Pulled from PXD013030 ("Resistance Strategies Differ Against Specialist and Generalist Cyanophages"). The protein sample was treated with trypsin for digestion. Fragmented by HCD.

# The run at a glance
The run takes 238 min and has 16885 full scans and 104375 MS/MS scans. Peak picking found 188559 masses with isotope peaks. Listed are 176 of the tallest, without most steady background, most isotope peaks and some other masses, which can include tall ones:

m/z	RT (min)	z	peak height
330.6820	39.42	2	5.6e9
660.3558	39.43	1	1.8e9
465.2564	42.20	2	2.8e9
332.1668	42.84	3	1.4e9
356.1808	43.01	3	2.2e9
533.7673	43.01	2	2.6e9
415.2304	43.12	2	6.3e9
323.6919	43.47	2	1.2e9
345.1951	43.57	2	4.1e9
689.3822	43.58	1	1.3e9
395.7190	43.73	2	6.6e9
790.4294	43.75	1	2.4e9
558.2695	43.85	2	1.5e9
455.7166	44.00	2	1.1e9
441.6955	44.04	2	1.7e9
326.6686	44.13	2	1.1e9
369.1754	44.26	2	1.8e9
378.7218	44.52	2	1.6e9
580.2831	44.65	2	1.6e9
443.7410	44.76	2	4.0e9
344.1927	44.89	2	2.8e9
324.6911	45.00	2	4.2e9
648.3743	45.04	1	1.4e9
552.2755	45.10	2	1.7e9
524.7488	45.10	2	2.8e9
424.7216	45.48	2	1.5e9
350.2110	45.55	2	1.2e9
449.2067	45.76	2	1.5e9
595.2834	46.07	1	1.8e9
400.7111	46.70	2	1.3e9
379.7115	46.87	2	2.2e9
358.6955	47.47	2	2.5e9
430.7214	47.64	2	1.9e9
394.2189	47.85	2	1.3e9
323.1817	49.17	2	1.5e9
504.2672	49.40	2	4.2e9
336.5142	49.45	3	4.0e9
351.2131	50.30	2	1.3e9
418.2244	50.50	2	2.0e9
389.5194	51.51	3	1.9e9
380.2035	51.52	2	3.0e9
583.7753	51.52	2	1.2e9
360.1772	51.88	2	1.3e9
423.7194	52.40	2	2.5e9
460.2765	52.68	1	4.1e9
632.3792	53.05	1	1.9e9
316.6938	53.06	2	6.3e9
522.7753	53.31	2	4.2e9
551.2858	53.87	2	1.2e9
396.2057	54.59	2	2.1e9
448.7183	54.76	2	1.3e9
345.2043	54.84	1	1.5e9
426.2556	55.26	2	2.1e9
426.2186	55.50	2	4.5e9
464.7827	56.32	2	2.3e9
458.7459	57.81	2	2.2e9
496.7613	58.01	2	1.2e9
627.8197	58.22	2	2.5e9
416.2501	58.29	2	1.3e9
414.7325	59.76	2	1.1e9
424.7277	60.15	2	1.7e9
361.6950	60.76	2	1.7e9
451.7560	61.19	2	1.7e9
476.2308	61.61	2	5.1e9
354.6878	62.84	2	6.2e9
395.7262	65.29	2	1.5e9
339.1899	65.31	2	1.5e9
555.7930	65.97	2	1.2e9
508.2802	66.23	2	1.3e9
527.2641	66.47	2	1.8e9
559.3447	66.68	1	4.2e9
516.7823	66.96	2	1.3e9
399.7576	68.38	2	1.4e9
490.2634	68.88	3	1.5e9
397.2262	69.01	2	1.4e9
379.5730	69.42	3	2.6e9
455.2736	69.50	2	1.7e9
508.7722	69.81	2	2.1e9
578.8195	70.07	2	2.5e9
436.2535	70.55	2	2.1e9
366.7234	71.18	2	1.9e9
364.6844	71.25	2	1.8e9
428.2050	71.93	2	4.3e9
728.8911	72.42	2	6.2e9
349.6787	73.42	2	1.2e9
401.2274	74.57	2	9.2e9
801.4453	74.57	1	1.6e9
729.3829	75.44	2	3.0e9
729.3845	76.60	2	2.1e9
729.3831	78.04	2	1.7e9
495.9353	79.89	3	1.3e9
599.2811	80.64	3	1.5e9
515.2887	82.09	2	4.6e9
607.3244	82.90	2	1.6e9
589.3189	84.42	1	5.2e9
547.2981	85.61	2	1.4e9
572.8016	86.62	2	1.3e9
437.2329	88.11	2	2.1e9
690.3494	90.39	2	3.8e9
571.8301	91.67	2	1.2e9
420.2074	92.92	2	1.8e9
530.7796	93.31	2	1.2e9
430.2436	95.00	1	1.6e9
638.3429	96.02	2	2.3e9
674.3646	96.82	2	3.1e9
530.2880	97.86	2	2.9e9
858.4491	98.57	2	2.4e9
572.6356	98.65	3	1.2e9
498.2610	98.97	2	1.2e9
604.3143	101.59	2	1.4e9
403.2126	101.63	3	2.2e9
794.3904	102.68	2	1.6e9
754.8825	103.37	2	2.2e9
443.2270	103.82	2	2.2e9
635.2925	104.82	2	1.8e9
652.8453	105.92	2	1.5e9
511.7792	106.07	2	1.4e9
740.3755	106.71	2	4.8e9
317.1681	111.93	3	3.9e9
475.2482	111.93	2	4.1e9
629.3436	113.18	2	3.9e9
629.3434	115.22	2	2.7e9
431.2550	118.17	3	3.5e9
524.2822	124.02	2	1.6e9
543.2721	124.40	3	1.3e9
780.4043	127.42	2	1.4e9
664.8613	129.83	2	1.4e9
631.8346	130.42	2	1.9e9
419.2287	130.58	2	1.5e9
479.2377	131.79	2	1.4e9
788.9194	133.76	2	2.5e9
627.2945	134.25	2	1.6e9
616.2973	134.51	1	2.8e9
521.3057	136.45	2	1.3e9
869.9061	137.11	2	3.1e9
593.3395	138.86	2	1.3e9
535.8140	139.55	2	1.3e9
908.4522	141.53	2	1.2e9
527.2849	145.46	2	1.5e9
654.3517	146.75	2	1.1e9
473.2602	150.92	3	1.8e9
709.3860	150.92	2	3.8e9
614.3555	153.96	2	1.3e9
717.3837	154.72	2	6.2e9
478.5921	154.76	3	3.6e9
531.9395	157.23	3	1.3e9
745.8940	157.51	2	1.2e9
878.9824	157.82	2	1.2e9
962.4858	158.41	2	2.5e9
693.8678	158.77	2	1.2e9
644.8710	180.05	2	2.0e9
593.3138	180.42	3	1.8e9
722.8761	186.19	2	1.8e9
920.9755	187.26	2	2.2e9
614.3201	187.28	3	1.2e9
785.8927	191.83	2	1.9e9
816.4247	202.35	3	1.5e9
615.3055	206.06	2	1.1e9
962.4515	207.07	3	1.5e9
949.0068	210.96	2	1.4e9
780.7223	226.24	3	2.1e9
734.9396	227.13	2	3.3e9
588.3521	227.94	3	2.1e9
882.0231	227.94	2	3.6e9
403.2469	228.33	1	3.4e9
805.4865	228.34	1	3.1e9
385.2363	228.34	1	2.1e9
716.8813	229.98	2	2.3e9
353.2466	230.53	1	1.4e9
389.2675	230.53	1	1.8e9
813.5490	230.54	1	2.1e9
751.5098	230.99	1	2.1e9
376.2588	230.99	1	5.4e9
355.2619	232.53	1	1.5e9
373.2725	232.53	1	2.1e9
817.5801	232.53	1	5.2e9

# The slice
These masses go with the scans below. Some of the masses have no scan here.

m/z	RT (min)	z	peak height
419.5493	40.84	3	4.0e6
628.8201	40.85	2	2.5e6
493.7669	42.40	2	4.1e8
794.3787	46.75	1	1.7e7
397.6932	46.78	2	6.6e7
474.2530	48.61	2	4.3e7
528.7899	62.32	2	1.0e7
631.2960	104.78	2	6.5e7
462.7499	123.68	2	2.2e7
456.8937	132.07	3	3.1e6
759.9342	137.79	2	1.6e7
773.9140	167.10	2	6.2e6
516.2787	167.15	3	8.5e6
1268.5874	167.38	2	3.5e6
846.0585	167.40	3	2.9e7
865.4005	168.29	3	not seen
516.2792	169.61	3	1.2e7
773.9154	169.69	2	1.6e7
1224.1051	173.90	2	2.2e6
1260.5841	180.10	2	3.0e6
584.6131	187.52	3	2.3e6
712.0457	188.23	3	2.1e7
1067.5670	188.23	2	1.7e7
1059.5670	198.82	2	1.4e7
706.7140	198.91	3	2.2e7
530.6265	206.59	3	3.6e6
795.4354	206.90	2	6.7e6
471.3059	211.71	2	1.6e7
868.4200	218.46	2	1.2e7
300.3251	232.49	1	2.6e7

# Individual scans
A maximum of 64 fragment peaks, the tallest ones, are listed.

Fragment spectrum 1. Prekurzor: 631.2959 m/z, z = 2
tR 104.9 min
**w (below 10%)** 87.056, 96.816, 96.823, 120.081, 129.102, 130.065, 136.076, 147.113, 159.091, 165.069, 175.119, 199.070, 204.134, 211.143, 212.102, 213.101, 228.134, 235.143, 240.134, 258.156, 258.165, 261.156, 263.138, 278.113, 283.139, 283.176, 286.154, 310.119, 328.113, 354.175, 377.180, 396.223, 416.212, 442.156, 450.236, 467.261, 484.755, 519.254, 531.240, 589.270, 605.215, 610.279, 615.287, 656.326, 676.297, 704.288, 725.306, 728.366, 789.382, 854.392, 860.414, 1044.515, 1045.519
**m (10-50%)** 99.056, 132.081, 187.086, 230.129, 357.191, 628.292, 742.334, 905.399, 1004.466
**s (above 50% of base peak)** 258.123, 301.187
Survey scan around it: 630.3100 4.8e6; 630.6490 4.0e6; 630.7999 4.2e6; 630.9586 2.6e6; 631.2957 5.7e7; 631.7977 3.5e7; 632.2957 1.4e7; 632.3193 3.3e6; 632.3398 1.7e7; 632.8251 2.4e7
Putative IDs: {"AWVYNPDDPGK": 0.99}
Peak identities: {"y1": 147.113, "y2": 204.134, "y3": 301.187, "y4": 416.212, "y5": 531.240, "y6": 628.292, "y7": 742.334, "y8": 905.399, "y9": 1004.466, "b2": 258.123, "b3": 357.191, "y1-18": 129.102, "y3-18": 283.176, "y6-18": 610.279, "y7-17": 725.306, "a2": 230.129, "NP internal": 212.102, "VY-28 internal": 235.143, "VY internal": 263.138, "YN internal": 278.113, "WV internal": 286.154, "PDD internal": 328.113, "VYN internal": 377.180, "NPDD internal": 442.156, "immonium N": 87.056, "immonium Y": 136.076, "immonium W": 159.091}

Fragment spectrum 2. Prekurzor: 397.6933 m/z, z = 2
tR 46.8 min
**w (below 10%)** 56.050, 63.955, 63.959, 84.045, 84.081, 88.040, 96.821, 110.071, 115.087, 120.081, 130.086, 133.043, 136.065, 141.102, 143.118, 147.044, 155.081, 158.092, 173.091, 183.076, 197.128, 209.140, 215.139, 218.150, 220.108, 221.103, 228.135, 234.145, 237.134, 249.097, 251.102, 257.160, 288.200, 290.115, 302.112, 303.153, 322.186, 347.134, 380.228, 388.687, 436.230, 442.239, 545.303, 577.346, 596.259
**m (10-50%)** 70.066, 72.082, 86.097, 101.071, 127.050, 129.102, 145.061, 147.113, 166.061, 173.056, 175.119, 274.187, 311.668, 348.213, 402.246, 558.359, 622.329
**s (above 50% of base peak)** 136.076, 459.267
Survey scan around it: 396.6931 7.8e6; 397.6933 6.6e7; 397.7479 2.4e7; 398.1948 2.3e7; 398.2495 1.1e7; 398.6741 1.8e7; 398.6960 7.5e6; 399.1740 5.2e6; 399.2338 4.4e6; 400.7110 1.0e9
Putative IDs: {"GDYGQVR": 0.99}
Peak identities: {"y1": 175.119, "y2": 274.187, "y3": 402.246, "y4": 459.267, "y5": 622.329, "y5^2": 311.668, "b2": 173.056, "y1-17": 158.092, "y2-17": 257.160, "y4-17": 442.239, "y5-17^2": 303.153, "a2": 145.061, "parent-18^2": 388.687, "QV internal": 228.135, "immonium V": 72.082, "immonium Q-17": 84.045, "immonium D": 88.040, "immonium Q": 101.071, "immonium Y": 136.076}

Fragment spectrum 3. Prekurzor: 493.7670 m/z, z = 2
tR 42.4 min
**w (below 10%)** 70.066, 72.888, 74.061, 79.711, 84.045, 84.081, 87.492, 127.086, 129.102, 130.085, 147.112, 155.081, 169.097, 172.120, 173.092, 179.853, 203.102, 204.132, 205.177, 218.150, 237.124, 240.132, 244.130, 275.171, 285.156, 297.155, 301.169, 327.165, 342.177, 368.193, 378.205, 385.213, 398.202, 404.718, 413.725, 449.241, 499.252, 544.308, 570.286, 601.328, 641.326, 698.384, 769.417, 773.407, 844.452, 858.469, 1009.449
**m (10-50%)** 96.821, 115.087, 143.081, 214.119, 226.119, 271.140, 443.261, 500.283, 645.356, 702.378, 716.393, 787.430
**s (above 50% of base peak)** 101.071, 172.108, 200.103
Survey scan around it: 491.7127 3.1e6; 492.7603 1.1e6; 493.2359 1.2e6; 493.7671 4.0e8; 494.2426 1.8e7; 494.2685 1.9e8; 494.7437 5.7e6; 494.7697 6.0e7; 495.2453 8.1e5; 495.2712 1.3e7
Putative IDs: unidentified

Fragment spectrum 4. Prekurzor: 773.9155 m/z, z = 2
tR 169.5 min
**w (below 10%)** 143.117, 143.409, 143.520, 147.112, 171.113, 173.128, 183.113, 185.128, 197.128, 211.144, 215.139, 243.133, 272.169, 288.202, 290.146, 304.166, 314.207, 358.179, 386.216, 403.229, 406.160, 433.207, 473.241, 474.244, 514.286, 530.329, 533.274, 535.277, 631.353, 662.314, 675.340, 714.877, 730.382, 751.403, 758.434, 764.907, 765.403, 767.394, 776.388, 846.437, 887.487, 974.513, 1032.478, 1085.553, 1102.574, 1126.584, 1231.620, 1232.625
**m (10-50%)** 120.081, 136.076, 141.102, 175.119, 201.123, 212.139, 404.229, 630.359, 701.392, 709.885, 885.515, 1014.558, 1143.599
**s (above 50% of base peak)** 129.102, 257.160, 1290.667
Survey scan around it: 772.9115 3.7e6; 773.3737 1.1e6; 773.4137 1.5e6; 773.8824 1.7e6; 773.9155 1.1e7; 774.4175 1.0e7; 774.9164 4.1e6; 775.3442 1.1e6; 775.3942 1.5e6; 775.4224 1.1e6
Putative IDs: {"[+57.0215]-AKFEELAANLIDR": 0.85}
Peak identities: {"y1": 175.119, "y2": 290.146, "y3": 403.229, "y5": 630.359, "y6": 701.392, "y8": 885.515, "y9": 1014.558, "y10": 1143.599, "y11": 1290.667, "y12^2": 709.885, "b2": 257.160, "b3": 404.229, "b4": 533.274, "b5": 662.314, "b7": 846.437, "b3-18": 386.216, "b10-18": 1126.584, "parent-18^2": 764.907, "parent-17^2": 765.403, "LA internal": 185.128, "EL-28 internal": 215.139, "EL internal": 243.133, "FEE internal": 406.160, "immonium F": 120.081}

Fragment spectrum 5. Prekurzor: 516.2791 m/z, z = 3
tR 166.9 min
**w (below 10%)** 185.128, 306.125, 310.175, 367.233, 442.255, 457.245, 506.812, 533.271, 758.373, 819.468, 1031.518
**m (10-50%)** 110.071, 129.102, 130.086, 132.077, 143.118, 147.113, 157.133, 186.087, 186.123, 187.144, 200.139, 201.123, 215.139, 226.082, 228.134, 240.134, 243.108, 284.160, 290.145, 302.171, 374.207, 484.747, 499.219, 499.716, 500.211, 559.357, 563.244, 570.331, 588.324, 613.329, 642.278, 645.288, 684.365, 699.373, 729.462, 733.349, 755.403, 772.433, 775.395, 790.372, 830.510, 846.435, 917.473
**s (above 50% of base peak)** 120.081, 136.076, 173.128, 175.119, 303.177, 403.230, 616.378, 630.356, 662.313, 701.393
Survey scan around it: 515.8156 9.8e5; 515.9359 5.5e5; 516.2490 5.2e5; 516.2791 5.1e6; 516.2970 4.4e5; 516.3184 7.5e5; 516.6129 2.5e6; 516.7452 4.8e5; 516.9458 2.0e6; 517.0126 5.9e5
Putative IDs: {"[+57.0215]-AKFEELAANLIDR": 0.35, "AKFE[+57.0215]ELAANLIDR": 0.25, "AK[+57.0215]FEELAANLIDR": 0.15}
Peak identities (top candidate): {"y1": 175.119, "y2": 290.145, "y3": 403.230, "y5": 630.356, "y6": 701.393, "y7": 772.433, "b4": 533.271, "b5": 662.313, "b6": 775.395, "b7": 846.435, "b8": 917.473, "b9": 1031.518, "y5-17": 613.329, "y6-17": 684.365, "y7-17": 755.403, "b2-17": 240.134, "b2-18^2": 120.081, "b5-17": 645.288, "b6-17": 758.373, "LA-28 internal": 157.133, "LA internal": 185.128, "AN internal": 186.087, "NL-28 internal": 200.139, "NL internal": 228.134}

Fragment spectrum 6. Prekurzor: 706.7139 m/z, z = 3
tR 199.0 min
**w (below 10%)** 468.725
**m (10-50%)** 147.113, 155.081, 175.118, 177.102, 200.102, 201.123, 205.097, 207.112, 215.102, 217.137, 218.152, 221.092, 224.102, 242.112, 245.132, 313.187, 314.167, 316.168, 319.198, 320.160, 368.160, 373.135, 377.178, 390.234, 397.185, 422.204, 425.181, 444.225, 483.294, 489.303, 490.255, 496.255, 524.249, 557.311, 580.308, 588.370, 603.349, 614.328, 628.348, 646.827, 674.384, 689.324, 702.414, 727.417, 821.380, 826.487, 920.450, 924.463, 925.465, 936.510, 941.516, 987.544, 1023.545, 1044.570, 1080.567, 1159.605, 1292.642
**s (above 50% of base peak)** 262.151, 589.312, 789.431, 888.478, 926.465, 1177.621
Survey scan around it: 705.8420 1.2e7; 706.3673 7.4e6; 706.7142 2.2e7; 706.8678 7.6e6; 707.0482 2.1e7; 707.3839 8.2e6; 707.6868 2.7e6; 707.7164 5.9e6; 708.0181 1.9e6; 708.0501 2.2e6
Putative IDs: {"MLAQLAVVDPGSFSNVVATAK": 0.99}
Peak identities: {"y1": 147.113, "y2": 218.152, "y3": 319.198, "y4": 390.234, "y5": 489.303, "y6": 588.370, "y7": 702.414, "y9": 936.510, "y10": 1023.545, "y11": 1080.567, "y12": 1177.621, "y12^2": 589.312, "y13": 1292.642, "y13^2": 646.827, "b2": 245.132, "b3": 316.168, "b4": 444.225, "b5": 557.311, "b6": 628.348, "b7": 727.417, "b8": 826.487, "b9": 941.516, "y2-17": 201.123, "y12-18": 1159.605, "y12-18^2": 580.308, "a2": 217.137, "PG internal": 155.081, "AQ internal": 200.102, "VD internal": 215.102, "PGS-18 internal": 224.102, "PGS internal": 242.112, "LAQ internal": 313.187}

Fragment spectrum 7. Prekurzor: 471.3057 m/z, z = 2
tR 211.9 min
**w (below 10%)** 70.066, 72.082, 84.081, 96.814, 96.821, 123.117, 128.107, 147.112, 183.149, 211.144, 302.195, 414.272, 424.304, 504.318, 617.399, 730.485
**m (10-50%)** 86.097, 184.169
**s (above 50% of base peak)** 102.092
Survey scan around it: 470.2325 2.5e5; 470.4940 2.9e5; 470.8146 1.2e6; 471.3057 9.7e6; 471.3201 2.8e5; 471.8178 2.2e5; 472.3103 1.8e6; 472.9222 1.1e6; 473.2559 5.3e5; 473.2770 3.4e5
Putative IDs: unknown

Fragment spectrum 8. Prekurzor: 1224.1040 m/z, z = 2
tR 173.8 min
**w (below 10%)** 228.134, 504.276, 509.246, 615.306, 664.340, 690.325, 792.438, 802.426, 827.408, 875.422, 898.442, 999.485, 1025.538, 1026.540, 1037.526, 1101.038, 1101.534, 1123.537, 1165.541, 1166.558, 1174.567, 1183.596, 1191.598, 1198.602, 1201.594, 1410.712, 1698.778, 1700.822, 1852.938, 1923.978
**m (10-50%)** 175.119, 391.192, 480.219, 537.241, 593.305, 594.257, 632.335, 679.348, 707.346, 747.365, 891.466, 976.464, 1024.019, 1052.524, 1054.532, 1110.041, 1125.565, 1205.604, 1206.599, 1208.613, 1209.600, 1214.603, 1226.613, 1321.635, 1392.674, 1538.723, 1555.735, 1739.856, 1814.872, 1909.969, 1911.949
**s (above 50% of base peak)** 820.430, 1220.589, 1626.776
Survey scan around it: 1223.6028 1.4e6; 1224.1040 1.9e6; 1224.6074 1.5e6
Putative IDs: {"VQN[+0.9840]GHGLIAYATPFTQDQLSER with an M+1 precursor": 0.90}
Peak identities: {"y1": 175.119, "y3": 391.192, "y4": 504.276, "y5": 632.335, "y6": 747.365, "y7": 875.422, "y8": 976.464, "y9": 1123.537, "y10": 1220.589, "y11": 1321.635, "y12": 1392.674, "y13": 1555.735, "y14": 1626.776, "y15": 1739.856, "y16": 1852.938, "y17": 1909.969, "y18^2": 1024.019, "y19^2": 1052.524, "y20^2": 1110.041, "b2": 228.134, "b5": 537.241, "b6": 594.257, "b7": 707.346, "b8": 820.430, "b9": 891.466, "b10": 1054.532, "b11": 1125.565, "b12": 1226.613, "b17": 1814.872, "y5-17": 615.306, "y13-17": 1538.723, "y20-18^2": 1101.038, "y20-17^2": 1101.534, "b7-17": 690.325, "b8-18": 802.426, "b12-18": 1208.613, "a5": 509.246, "a7": 679.348, "a8": 792.438, "a10": 1026.540, "parent-18^2": 1214.603}

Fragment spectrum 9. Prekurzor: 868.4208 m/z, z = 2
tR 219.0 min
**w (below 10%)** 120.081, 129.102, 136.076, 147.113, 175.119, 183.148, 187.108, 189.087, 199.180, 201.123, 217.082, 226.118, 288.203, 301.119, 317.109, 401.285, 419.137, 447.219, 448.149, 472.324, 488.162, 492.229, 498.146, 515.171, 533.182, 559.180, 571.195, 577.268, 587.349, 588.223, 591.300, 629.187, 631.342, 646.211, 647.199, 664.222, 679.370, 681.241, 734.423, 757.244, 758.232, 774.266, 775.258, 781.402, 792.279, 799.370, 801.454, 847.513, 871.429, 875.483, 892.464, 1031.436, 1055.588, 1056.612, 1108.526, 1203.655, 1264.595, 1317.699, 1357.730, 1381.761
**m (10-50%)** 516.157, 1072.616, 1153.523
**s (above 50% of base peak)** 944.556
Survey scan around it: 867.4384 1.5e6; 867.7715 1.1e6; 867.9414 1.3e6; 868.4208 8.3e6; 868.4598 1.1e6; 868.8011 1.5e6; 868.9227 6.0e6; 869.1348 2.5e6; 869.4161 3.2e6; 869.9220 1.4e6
Putative IDs: {"TDSDNMQPLFDAILR": 0.99}
Peak identities: {"y1": 175.119, "y2": 288.203, "y3": 401.285, "y4": 472.324, "y5": 587.349, "y6": 734.423, "y7": 847.513, "y8": 944.556, "y9": 1072.616, "y10": 1203.655, "y11": 1317.699, "b2": 217.082, "b4": 419.137, "b5": 533.182, "b6": 664.222, "b7": 792.279, "y9-17": 1055.588, "b5-18": 515.171, "b5-17": 516.157, "b6-18": 646.211, "b6-17": 647.199, "b7-18": 774.266, "b7-17": 775.258, "a2": 189.087, "QP internal": 226.118, "SDN internal": 317.109, "SDNM internal": 448.149, "immonium F": 120.081}

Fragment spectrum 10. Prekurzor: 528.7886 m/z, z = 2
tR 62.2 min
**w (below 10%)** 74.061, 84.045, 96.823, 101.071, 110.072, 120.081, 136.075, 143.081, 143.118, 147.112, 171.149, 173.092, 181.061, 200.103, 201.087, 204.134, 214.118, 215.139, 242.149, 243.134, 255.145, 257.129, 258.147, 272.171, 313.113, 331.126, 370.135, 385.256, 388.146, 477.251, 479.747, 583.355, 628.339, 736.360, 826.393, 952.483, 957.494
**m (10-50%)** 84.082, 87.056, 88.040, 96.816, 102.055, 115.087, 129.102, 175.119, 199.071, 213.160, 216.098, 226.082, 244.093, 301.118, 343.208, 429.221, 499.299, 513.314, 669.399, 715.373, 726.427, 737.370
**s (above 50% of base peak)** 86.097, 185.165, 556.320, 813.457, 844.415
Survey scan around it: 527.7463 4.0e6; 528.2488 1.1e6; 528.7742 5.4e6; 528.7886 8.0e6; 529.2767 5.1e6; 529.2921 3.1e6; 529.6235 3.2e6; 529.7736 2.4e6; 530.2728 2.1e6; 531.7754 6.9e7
Putative IDs: {"VIESDQPLR": 0.98}
Peak identities: {"y1": 175.119, "y3": 385.256, "y4": 513.314, "y5": 628.339, "y6": 715.373, "y7": 844.415, "y8": 957.494, "b2": 213.160, "a2": 185.165, "immonium E-18": 84.045, "immonium L/I": 86.097, "immonium D": 88.040, "immonium Q": 101.071, "immonium E": 102.055}
Further peaks fit a co-eluting peptide: NESGIGGVAPR (2+), giving b2 244.093, y2 272.171, b3 331.126, y3 343.208, b4 388.146, y5 499.299, y6 556.320, y7 669.399, y8 726.427, y9 813.457

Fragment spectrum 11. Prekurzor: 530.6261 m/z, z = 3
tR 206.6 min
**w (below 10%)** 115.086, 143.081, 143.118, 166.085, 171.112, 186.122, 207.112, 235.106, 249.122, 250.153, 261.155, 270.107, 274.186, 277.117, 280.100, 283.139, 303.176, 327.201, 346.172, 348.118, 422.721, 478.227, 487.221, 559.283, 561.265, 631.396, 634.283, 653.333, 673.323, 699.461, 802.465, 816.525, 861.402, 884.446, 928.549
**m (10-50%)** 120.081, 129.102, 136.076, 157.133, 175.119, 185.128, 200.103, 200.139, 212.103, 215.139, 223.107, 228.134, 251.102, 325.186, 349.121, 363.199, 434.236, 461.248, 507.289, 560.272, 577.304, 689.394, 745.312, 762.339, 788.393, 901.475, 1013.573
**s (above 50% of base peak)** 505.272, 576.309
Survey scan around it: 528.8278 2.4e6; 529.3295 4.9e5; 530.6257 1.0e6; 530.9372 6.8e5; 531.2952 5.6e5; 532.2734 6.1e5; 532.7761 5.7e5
Putative IDs: {"SYLNVPNILAAATSR": 0.99}
Peak identities: {"y1": 175.119, "y3": 363.199, "y4": 434.236, "y5": 505.272, "y6": 576.309, "y7": 689.394, "y10": 1013.573, "y10^2": 507.289, "b2": 251.102, "b4": 478.227, "b7": 788.393, "b8": 901.475, "b3-18": 346.172, "b5-18": 559.283, "b5-17": 560.272, "b8-17": 884.446, "a2": 223.107, "AA-28 internal": 115.086, "AA internal": 143.081, "LA-28 internal": 157.133, "LA internal": 185.128, "LN-28 internal": 200.139, "PN internal": 212.103, "LN internal": 228.134, "PNI internal": 325.186, "LNV internal": 327.201, "immonium Y": 136.076}

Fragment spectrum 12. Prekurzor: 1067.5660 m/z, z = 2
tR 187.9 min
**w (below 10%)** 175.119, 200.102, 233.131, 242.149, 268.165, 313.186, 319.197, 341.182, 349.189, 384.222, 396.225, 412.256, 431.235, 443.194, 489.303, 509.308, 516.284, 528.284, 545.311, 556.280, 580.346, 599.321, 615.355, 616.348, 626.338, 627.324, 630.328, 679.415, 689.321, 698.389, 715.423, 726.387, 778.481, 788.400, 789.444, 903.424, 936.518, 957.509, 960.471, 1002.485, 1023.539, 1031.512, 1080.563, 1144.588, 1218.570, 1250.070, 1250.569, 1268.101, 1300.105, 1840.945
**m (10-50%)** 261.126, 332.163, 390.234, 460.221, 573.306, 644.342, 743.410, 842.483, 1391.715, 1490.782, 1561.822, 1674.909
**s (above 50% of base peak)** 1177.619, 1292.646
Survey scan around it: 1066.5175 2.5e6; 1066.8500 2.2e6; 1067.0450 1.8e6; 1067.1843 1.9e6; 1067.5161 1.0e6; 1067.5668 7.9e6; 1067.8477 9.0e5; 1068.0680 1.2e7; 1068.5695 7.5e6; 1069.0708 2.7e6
Relative to scan 6, this peptide measures about 16.00 Da heavier. The peaks in common include that scan's y3, y4, y5, y9, y10, y11, y12 and y13. Shifted by that mass: scan 6's b2 to 261.126, b3 to 332.163, b4 to 460.221, b5 to 573.306, b6 to 644.342.
Putative IDs: {"M[+15.9949]LAQLAVVDPGSFSNVVATAK": 0.99}
Peak identities: {"y3": 319.197, "y4": 390.234, "y5": 489.303, "y8": 789.444, "y9": 936.518, "y10": 1023.539, "y11": 1080.563, "y12": 1177.619, "y13": 1292.646, "y14": 1391.715, "y15": 1490.782, "y16": 1561.822, "y17": 1674.909, "b2": 261.126, "b3": 332.163, "b4": 460.221, "b5": 573.306, "b6": 644.342, "b7": 743.410, "b8": 842.483, "b9": 957.509, "b3-64": 268.165, "b4-64": 396.225, "b4-17": 443.194, "b5-64": 509.308, "b5-17": 556.280, "b6-64": 580.346, "b6-18": 626.338, "b7-64": 679.415, "b7-17": 726.387, "b8-64": 778.481, "a2": 233.131, "a5": 545.311, "a6": 616.348, "AQ internal": 200.102, "QL internal": 242.149, "LAQ internal": 313.186, "AQLA internal": 384.222, "QLAV internal": 412.256}

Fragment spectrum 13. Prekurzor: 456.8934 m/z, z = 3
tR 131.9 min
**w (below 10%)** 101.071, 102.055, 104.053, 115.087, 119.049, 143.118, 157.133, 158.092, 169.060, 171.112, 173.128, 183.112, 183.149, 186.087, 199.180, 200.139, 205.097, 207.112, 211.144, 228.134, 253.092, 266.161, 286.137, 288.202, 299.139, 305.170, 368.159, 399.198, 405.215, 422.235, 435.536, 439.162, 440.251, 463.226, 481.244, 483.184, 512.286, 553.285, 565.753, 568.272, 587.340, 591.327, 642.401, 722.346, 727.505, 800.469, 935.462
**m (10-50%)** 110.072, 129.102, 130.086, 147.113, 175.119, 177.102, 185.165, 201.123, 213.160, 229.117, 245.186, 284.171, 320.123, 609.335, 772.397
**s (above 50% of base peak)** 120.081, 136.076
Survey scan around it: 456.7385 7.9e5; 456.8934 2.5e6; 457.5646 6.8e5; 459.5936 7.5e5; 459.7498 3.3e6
Putative IDs: {"LDGFYYPIDHK with an M+1 precursor": 0.99}
Peak identities: {"y1": 147.113, "y2": 284.171, "y3": 399.198, "y4": 512.286, "y5": 609.335, "y5^2": 305.170, "y6": 772.397, "y7": 935.462, "b2": 229.117, "b3": 286.137, "y1-18": 129.102, "y1-17": 130.086, "y2-18": 266.161, "y5-18": 591.327, "a2": 201.123, "GF-28 internal": 177.102, "PI-28 internal": 183.149, "GF internal": 205.097, "PI internal": 211.144, "DH internal": 253.092, "DGF internal": 320.123, "GFY internal": 368.159, "PIDH internal": 463.226, "DGFY internal": 483.184, "immonium H": 110.072, "immonium F": 120.081, "immonium Y": 136.076}

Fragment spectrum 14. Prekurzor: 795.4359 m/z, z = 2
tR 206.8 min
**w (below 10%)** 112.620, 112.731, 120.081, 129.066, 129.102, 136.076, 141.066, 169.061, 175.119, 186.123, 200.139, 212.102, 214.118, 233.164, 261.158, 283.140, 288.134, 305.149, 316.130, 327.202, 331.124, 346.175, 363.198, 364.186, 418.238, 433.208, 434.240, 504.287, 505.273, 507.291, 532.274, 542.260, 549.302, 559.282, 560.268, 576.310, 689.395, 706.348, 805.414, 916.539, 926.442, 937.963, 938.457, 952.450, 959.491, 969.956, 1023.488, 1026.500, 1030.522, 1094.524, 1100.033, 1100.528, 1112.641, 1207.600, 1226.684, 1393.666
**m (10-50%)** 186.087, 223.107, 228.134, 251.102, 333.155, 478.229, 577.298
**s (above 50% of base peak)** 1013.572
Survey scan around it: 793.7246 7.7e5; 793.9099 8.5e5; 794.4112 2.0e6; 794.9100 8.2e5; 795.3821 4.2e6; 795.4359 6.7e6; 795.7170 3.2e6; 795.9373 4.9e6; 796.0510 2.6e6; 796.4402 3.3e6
Same neutral mass as scan 11, in a different charge state and at about the same time. The peaks in common include that scan's y1, y3, y4, y5, y6, y7, y10 and y10^2.
Putative IDs: {"SYLNVPNILAAATSR": 0.99}
Peak identities: {"y1": 175.119, "y3": 363.198, "y4": 434.240, "y5": 505.273, "y6": 576.310, "y7": 689.395, "y10": 1013.572, "y10^2": 507.291, "y11": 1112.641, "y12": 1226.684, "b2": 251.102, "b3": 364.186, "b4": 478.229, "b5": 577.298, "b3-18": 346.175, "b5-18": 559.282, "b5-17": 560.268, "a2": 223.107, "a5": 549.302, "NV-28 internal": 186.123, "LN-28 internal": 200.139, "PN internal": 212.102, "NV internal": 214.118, "LN internal": 228.134, "LNV internal": 327.202, "immonium Y": 136.076}

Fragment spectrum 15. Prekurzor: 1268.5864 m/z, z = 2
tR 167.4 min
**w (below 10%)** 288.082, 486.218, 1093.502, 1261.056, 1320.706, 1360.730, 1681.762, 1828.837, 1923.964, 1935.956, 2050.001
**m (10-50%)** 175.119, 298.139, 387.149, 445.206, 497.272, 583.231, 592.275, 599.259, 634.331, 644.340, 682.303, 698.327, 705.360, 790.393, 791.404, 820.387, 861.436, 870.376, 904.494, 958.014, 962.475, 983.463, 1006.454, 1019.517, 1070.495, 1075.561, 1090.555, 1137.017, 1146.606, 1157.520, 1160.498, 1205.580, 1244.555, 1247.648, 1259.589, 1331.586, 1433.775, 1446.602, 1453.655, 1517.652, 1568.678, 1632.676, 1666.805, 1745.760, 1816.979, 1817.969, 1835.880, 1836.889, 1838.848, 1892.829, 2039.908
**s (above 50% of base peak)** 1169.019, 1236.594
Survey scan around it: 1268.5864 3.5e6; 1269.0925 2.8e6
Putative IDs: {"AKPAEFFLDADSSSSLGDVNYM[+15.9949]R": 0.99}
Peak identities: {"y1": 175.119, "y4": 599.259, "y5": 698.327, "y7": 870.376, "y8": 983.463, "y9": 1070.495, "y10": 1157.520, "y11": 1244.555, "y12": 1331.586, "y13": 1446.602, "y14": 1517.652, "y15": 1632.676, "y16": 1745.760, "y17": 1892.829, "y18": 2039.908, "y21^2": 1169.019, "b5": 497.272, "b6": 644.340, "b7": 791.404, "b8": 904.494, "b9": 1019.517, "b10": 1090.555, "b11": 1205.580, "b16": 1666.805, "b18": 1838.848, "y5-64": 634.331, "y14-64": 1453.655, "y15-64": 1568.678, "y16-64": 1681.762, "y17-64": 1828.837, "y21-64^2": 1137.017, "y21-17^2": 1160.498, "parent-64^2": 1236.594, "parent-18^2": 1259.589, "PAE internal": 298.139, "PAEF internal": 445.206, "PAEFF internal": 592.275, "PAEFFL internal": 705.360}

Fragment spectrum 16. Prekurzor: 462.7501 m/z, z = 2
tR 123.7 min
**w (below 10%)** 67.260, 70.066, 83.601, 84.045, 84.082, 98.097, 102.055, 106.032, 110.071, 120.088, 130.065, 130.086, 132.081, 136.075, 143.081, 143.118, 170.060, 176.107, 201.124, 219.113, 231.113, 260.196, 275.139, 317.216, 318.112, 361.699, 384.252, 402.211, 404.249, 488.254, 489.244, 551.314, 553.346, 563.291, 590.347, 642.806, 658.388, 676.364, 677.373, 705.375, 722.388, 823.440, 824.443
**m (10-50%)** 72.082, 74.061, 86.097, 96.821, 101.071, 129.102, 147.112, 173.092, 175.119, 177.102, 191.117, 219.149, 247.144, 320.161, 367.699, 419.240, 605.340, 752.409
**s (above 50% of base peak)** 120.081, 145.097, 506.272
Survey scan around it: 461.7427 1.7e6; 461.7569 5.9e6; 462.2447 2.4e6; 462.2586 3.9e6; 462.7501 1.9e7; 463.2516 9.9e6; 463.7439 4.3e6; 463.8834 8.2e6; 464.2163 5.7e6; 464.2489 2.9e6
Putative IDs: {"TAFVSPFR": 0.99}
Peak identities: {"y1": 175.119, "y3": 419.240, "y4": 506.272, "y5": 605.340, "y6": 752.409, "y7": 823.440, "b2": 173.092, "b3": 320.161, "y3-17": 402.211, "y4-17": 489.244, "y6-18^2": 367.699, "b5-18": 488.254, "a1": 74.061, "a2": 145.097, "AF-28 internal": 191.117, "AF internal": 219.113, "FV-28 internal": 219.149, "FV internal": 247.144, "immonium P": 70.066, "immonium V": 72.082, "immonium F": 120.081}

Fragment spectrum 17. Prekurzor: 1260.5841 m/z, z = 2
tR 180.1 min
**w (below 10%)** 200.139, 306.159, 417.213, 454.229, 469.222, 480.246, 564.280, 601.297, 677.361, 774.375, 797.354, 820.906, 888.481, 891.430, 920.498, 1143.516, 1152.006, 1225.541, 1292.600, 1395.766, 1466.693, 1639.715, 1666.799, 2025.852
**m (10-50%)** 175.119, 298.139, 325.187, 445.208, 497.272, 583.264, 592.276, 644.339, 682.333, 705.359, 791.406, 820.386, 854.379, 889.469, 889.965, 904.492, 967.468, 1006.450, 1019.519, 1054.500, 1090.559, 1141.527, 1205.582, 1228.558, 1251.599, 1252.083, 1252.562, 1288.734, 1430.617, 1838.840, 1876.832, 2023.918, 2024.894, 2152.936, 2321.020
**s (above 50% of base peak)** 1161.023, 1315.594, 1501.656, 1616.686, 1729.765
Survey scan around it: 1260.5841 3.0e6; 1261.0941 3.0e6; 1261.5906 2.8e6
Relative to scan 15, this peptide measures about 16.00 Da lighter. Recurring here: that scan's b7, b8, b9, b10, b11, b16, b18 and y1. Shifted by that mass: scan 15's y4 to 583.264, y5 to 682.333, y7 to 854.379, y8 to 967.468, y9 to 1054.500.
Putative IDs: {"AKPAEFFLDADSSSSLGDVNYMR": 0.99}
Peak identities: {"y1": 175.119, "y2": 306.159, "y3": 469.222, "y4": 583.264, "y5": 682.333, "y6": 797.354, "y7": 854.379, "y8": 967.468, "y9": 1054.500, "y10": 1141.527, "y11": 1228.558, "y12": 1315.594, "y13": 1430.617, "y14": 1501.656, "y15": 1616.686, "y16": 1729.765, "y17": 1876.832, "y18": 2023.918, "y19": 2152.936, "y21": 2321.020, "y21^2": 1161.023, "b2": 200.139, "b5": 497.272, "b6": 644.339, "b7": 791.406, "b8": 904.492, "b9": 1019.519, "b10": 1090.559, "b11": 1205.582, "b12": 1292.600, "b14": 1466.693, "b16": 1666.799, "b18": 1838.840, "y21-18^2": 1152.006, "b5-17": 480.246, "b7-17": 774.375, "parent-17^2": 1252.083, "PAE internal": 298.139, "PAEF internal": 445.208, "PAEFF internal": 592.276, "PAEFFL internal": 705.359}

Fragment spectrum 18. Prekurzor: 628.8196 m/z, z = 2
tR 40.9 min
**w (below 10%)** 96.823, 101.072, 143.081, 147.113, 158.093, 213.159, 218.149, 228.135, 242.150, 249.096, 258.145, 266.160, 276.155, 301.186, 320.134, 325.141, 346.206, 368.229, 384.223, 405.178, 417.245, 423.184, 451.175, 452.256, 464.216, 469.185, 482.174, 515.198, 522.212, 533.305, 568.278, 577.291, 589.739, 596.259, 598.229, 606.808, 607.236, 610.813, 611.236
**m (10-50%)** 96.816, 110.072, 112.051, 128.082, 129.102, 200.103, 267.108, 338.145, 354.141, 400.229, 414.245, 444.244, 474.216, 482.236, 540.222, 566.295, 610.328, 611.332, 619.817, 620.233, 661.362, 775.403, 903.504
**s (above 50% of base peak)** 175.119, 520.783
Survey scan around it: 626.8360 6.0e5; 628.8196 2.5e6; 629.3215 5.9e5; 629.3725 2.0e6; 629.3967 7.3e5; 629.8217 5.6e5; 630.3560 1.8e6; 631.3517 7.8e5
Putative IDs: {"TDHKNQSLSAR": 0.99}
Peak identities: {"y1": 175.119, "y5": 533.305, "y6": 661.362, "y7": 775.403, "y8": 903.504, "y8^2": 452.256, "y9^2": 520.783, "b3": 354.141, "b4": 482.236, "y1-17": 158.093, "parent-18^2": 619.817, "HK internal": 266.160, "immonium Q": 101.072, "immonium H": 110.072}

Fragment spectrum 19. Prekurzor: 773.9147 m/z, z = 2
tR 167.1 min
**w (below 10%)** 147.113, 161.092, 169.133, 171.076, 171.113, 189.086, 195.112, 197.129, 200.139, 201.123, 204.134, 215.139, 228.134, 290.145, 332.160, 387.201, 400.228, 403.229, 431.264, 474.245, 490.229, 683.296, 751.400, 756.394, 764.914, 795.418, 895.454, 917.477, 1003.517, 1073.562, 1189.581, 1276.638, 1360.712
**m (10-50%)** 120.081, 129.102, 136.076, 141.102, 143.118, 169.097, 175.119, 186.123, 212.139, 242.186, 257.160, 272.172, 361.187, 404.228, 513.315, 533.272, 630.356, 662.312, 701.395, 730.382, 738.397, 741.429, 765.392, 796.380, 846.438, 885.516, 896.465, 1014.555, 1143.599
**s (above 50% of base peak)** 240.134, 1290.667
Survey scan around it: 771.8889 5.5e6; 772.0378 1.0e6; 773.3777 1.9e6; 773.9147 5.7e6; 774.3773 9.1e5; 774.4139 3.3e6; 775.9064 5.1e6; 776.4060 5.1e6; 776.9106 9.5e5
Putative IDs: {"AK[+57.0215]FEELAANLIDR": 0.45, "[+57.0215]-AKFEELAANLIDR": 0.25}
Peak identities (top candidate): {"y1": 175.119, "y2": 290.145, "y3": 403.229, "y5": 630.356, "y6": 701.395, "y8": 885.516, "y9": 1014.555, "y10": 1143.599, "y11": 1290.667, "y12^2": 738.397, "b2": 257.160, "b3": 404.228, "b4": 533.272, "b5": 662.312, "b7": 846.438, "b8": 917.477, "b2-17": 240.134, "b3-17": 387.201, "parent-18^2": 764.914, "NL-28 internal": 200.139, "NL internal": 228.134, "immonium F": 120.081}

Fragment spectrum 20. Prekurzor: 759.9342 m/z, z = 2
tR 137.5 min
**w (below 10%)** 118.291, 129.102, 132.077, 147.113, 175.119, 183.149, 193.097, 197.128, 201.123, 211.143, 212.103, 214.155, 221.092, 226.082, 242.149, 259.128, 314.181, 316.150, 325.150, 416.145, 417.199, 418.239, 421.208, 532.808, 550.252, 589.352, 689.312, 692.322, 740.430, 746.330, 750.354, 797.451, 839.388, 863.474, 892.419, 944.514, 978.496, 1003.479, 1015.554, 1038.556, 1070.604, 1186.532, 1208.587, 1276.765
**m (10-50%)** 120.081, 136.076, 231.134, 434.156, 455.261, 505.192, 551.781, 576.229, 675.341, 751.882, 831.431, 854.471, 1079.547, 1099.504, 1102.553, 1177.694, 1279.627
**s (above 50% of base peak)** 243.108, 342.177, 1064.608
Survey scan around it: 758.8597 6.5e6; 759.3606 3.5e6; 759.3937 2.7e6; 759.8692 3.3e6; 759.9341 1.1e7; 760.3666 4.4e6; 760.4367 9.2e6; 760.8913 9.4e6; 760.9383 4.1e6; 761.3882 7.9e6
Putative IDs: {"NQVLPIGGPGPALSAK": 0.90}
Peak identities: {"y1": 147.113, "y8": 740.430, "y9": 797.451, "y10": 854.471, "y12": 1064.608, "y12^2": 532.808, "y13": 1177.694, "y13^2": 589.352, "y14": 1276.765, "b2": 243.108, "b3": 342.177, "b4": 455.261, "y1-18": 129.102, "y2-17": 201.123, "b2-17": 226.082, "b3-17": 325.150, "a3": 314.181, "LP-28 internal": 183.149, "LP internal": 211.143, "GGP internal": 212.103}
Further peaks fit a co-eluting peptide: QLAETDGFQLGSVR (2+), giving y1 175.119, b2 242.149, y4 418.239, y8 863.474, y9 978.496, y10 1079.547, y11 1208.587, y12 1279.627

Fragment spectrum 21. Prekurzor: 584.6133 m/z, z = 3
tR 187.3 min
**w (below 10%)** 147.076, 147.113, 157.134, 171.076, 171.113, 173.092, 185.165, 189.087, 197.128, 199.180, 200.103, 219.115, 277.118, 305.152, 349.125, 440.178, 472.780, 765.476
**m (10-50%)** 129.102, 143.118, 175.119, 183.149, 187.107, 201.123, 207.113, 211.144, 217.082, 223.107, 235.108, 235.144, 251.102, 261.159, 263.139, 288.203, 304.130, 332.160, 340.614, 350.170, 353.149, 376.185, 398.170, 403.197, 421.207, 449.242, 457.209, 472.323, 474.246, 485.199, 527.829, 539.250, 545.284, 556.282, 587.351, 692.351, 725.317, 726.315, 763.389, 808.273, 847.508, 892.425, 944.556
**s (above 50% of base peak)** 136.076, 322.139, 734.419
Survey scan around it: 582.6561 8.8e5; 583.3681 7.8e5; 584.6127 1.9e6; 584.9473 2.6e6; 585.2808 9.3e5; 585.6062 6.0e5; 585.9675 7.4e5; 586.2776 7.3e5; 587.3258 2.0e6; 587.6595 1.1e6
Compared with scan 9, the neutral mass is about 15.99 Da heavier. Recurring here: that scan's b2, y1, y2, y4, y5, y6, y7 and y8. Moved by the same mass: that scan's b7 to 808.273.
Putative IDs: {"TDSDNM[+15.9949]QPLFDAILR": 0.99}
Peak identities: {"y1": 175.119, "y2": 288.203, "y4": 472.323, "y5": 587.351, "y6": 734.419, "y7": 847.508, "y8": 944.556, "y8^2": 472.780, "b2": 217.082, "b7": 808.273, "a2": 189.087, "LFD internal": 376.185}

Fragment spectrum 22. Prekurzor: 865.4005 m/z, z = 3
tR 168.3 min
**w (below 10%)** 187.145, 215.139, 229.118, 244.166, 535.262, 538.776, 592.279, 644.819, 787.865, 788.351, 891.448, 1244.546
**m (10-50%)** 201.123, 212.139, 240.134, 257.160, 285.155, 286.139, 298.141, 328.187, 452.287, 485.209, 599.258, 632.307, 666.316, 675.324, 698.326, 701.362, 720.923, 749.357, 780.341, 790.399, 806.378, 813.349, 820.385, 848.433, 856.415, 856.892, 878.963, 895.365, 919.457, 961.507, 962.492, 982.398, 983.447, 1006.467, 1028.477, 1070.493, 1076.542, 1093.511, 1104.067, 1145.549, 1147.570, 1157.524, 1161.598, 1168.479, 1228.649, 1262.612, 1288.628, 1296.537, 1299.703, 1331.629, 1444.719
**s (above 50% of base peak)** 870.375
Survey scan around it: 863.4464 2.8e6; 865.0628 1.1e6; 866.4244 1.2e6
Putative IDs: {"AK[+58.0055]PAEFFLDADSSSSLGDVNYM[+15.9949]R": 0.35}
Peak identities: {"y3": 485.209, "y4": 599.258, "y5": 698.326, "y6": 813.349, "y7": 870.375, "y8": 983.447, "y9": 1070.493, "y10": 1157.524, "y11": 1244.546, "b8": 962.492, "b11^2": 632.307, "b15^2": 806.378, "y4-64": 535.262, "y6-64": 749.357, "y8-64": 919.457, "b2-18": 240.134, "LGD internal": 286.139, "PAE internal": 298.141}

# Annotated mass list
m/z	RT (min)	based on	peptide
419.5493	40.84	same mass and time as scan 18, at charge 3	TDHKNQSLSAR
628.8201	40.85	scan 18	TDHKNQSLSAR
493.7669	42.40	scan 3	not assigned
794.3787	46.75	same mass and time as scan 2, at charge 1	GDYGQVR
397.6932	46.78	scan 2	GDYGQVR
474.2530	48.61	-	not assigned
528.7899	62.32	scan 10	VIESDQPLR
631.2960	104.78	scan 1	AWVYNPDDPGK
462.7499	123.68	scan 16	TAFVSPFR
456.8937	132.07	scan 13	LDGFYYPIDHK with an M+1 precursor
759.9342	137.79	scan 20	NQVLPIGGPGPALSAK
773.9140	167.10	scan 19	AK[+57.0215]FEELAANLIDR (only a guess)
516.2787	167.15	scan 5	[+57.0215]-AKFEELAANLIDR (only a guess)
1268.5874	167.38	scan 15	AKPAEFFLDADSSSSLGDVNYM[+15.9949]R
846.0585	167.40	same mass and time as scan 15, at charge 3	AKPAEFFLDADSSSSLGDVNYM[+15.9949]R
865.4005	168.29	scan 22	AK[+58.0055]PAEFFLDADSSSSLGDVNYM[+15.9949]R (only a guess)
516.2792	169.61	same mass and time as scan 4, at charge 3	[+57.0215]-AKFEELAANLIDR
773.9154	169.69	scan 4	[+57.0215]-AKFEELAANLIDR
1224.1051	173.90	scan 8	VQN[+0.9840]GHGLIAYATPFTQDQLSER with an M+1 precursor
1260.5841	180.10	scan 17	AKPAEFFLDADSSSSLGDVNYMR
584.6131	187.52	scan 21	TDSDNM[+15.9949]QPLFDAILR
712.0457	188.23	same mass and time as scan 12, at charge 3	M[+15.9949]LAQLAVVDPGSFSNVVATAK
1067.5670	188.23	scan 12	M[+15.9949]LAQLAVVDPGSFSNVVATAK
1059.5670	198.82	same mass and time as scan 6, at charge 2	MLAQLAVVDPGSFSNVVATAK
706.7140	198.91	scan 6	MLAQLAVVDPGSFSNVVATAK
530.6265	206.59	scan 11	SYLNVPNILAAATSR
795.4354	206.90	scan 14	SYLNVPNILAAATSR
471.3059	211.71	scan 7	not assigned
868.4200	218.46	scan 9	TDSDNMQPLFDAILR
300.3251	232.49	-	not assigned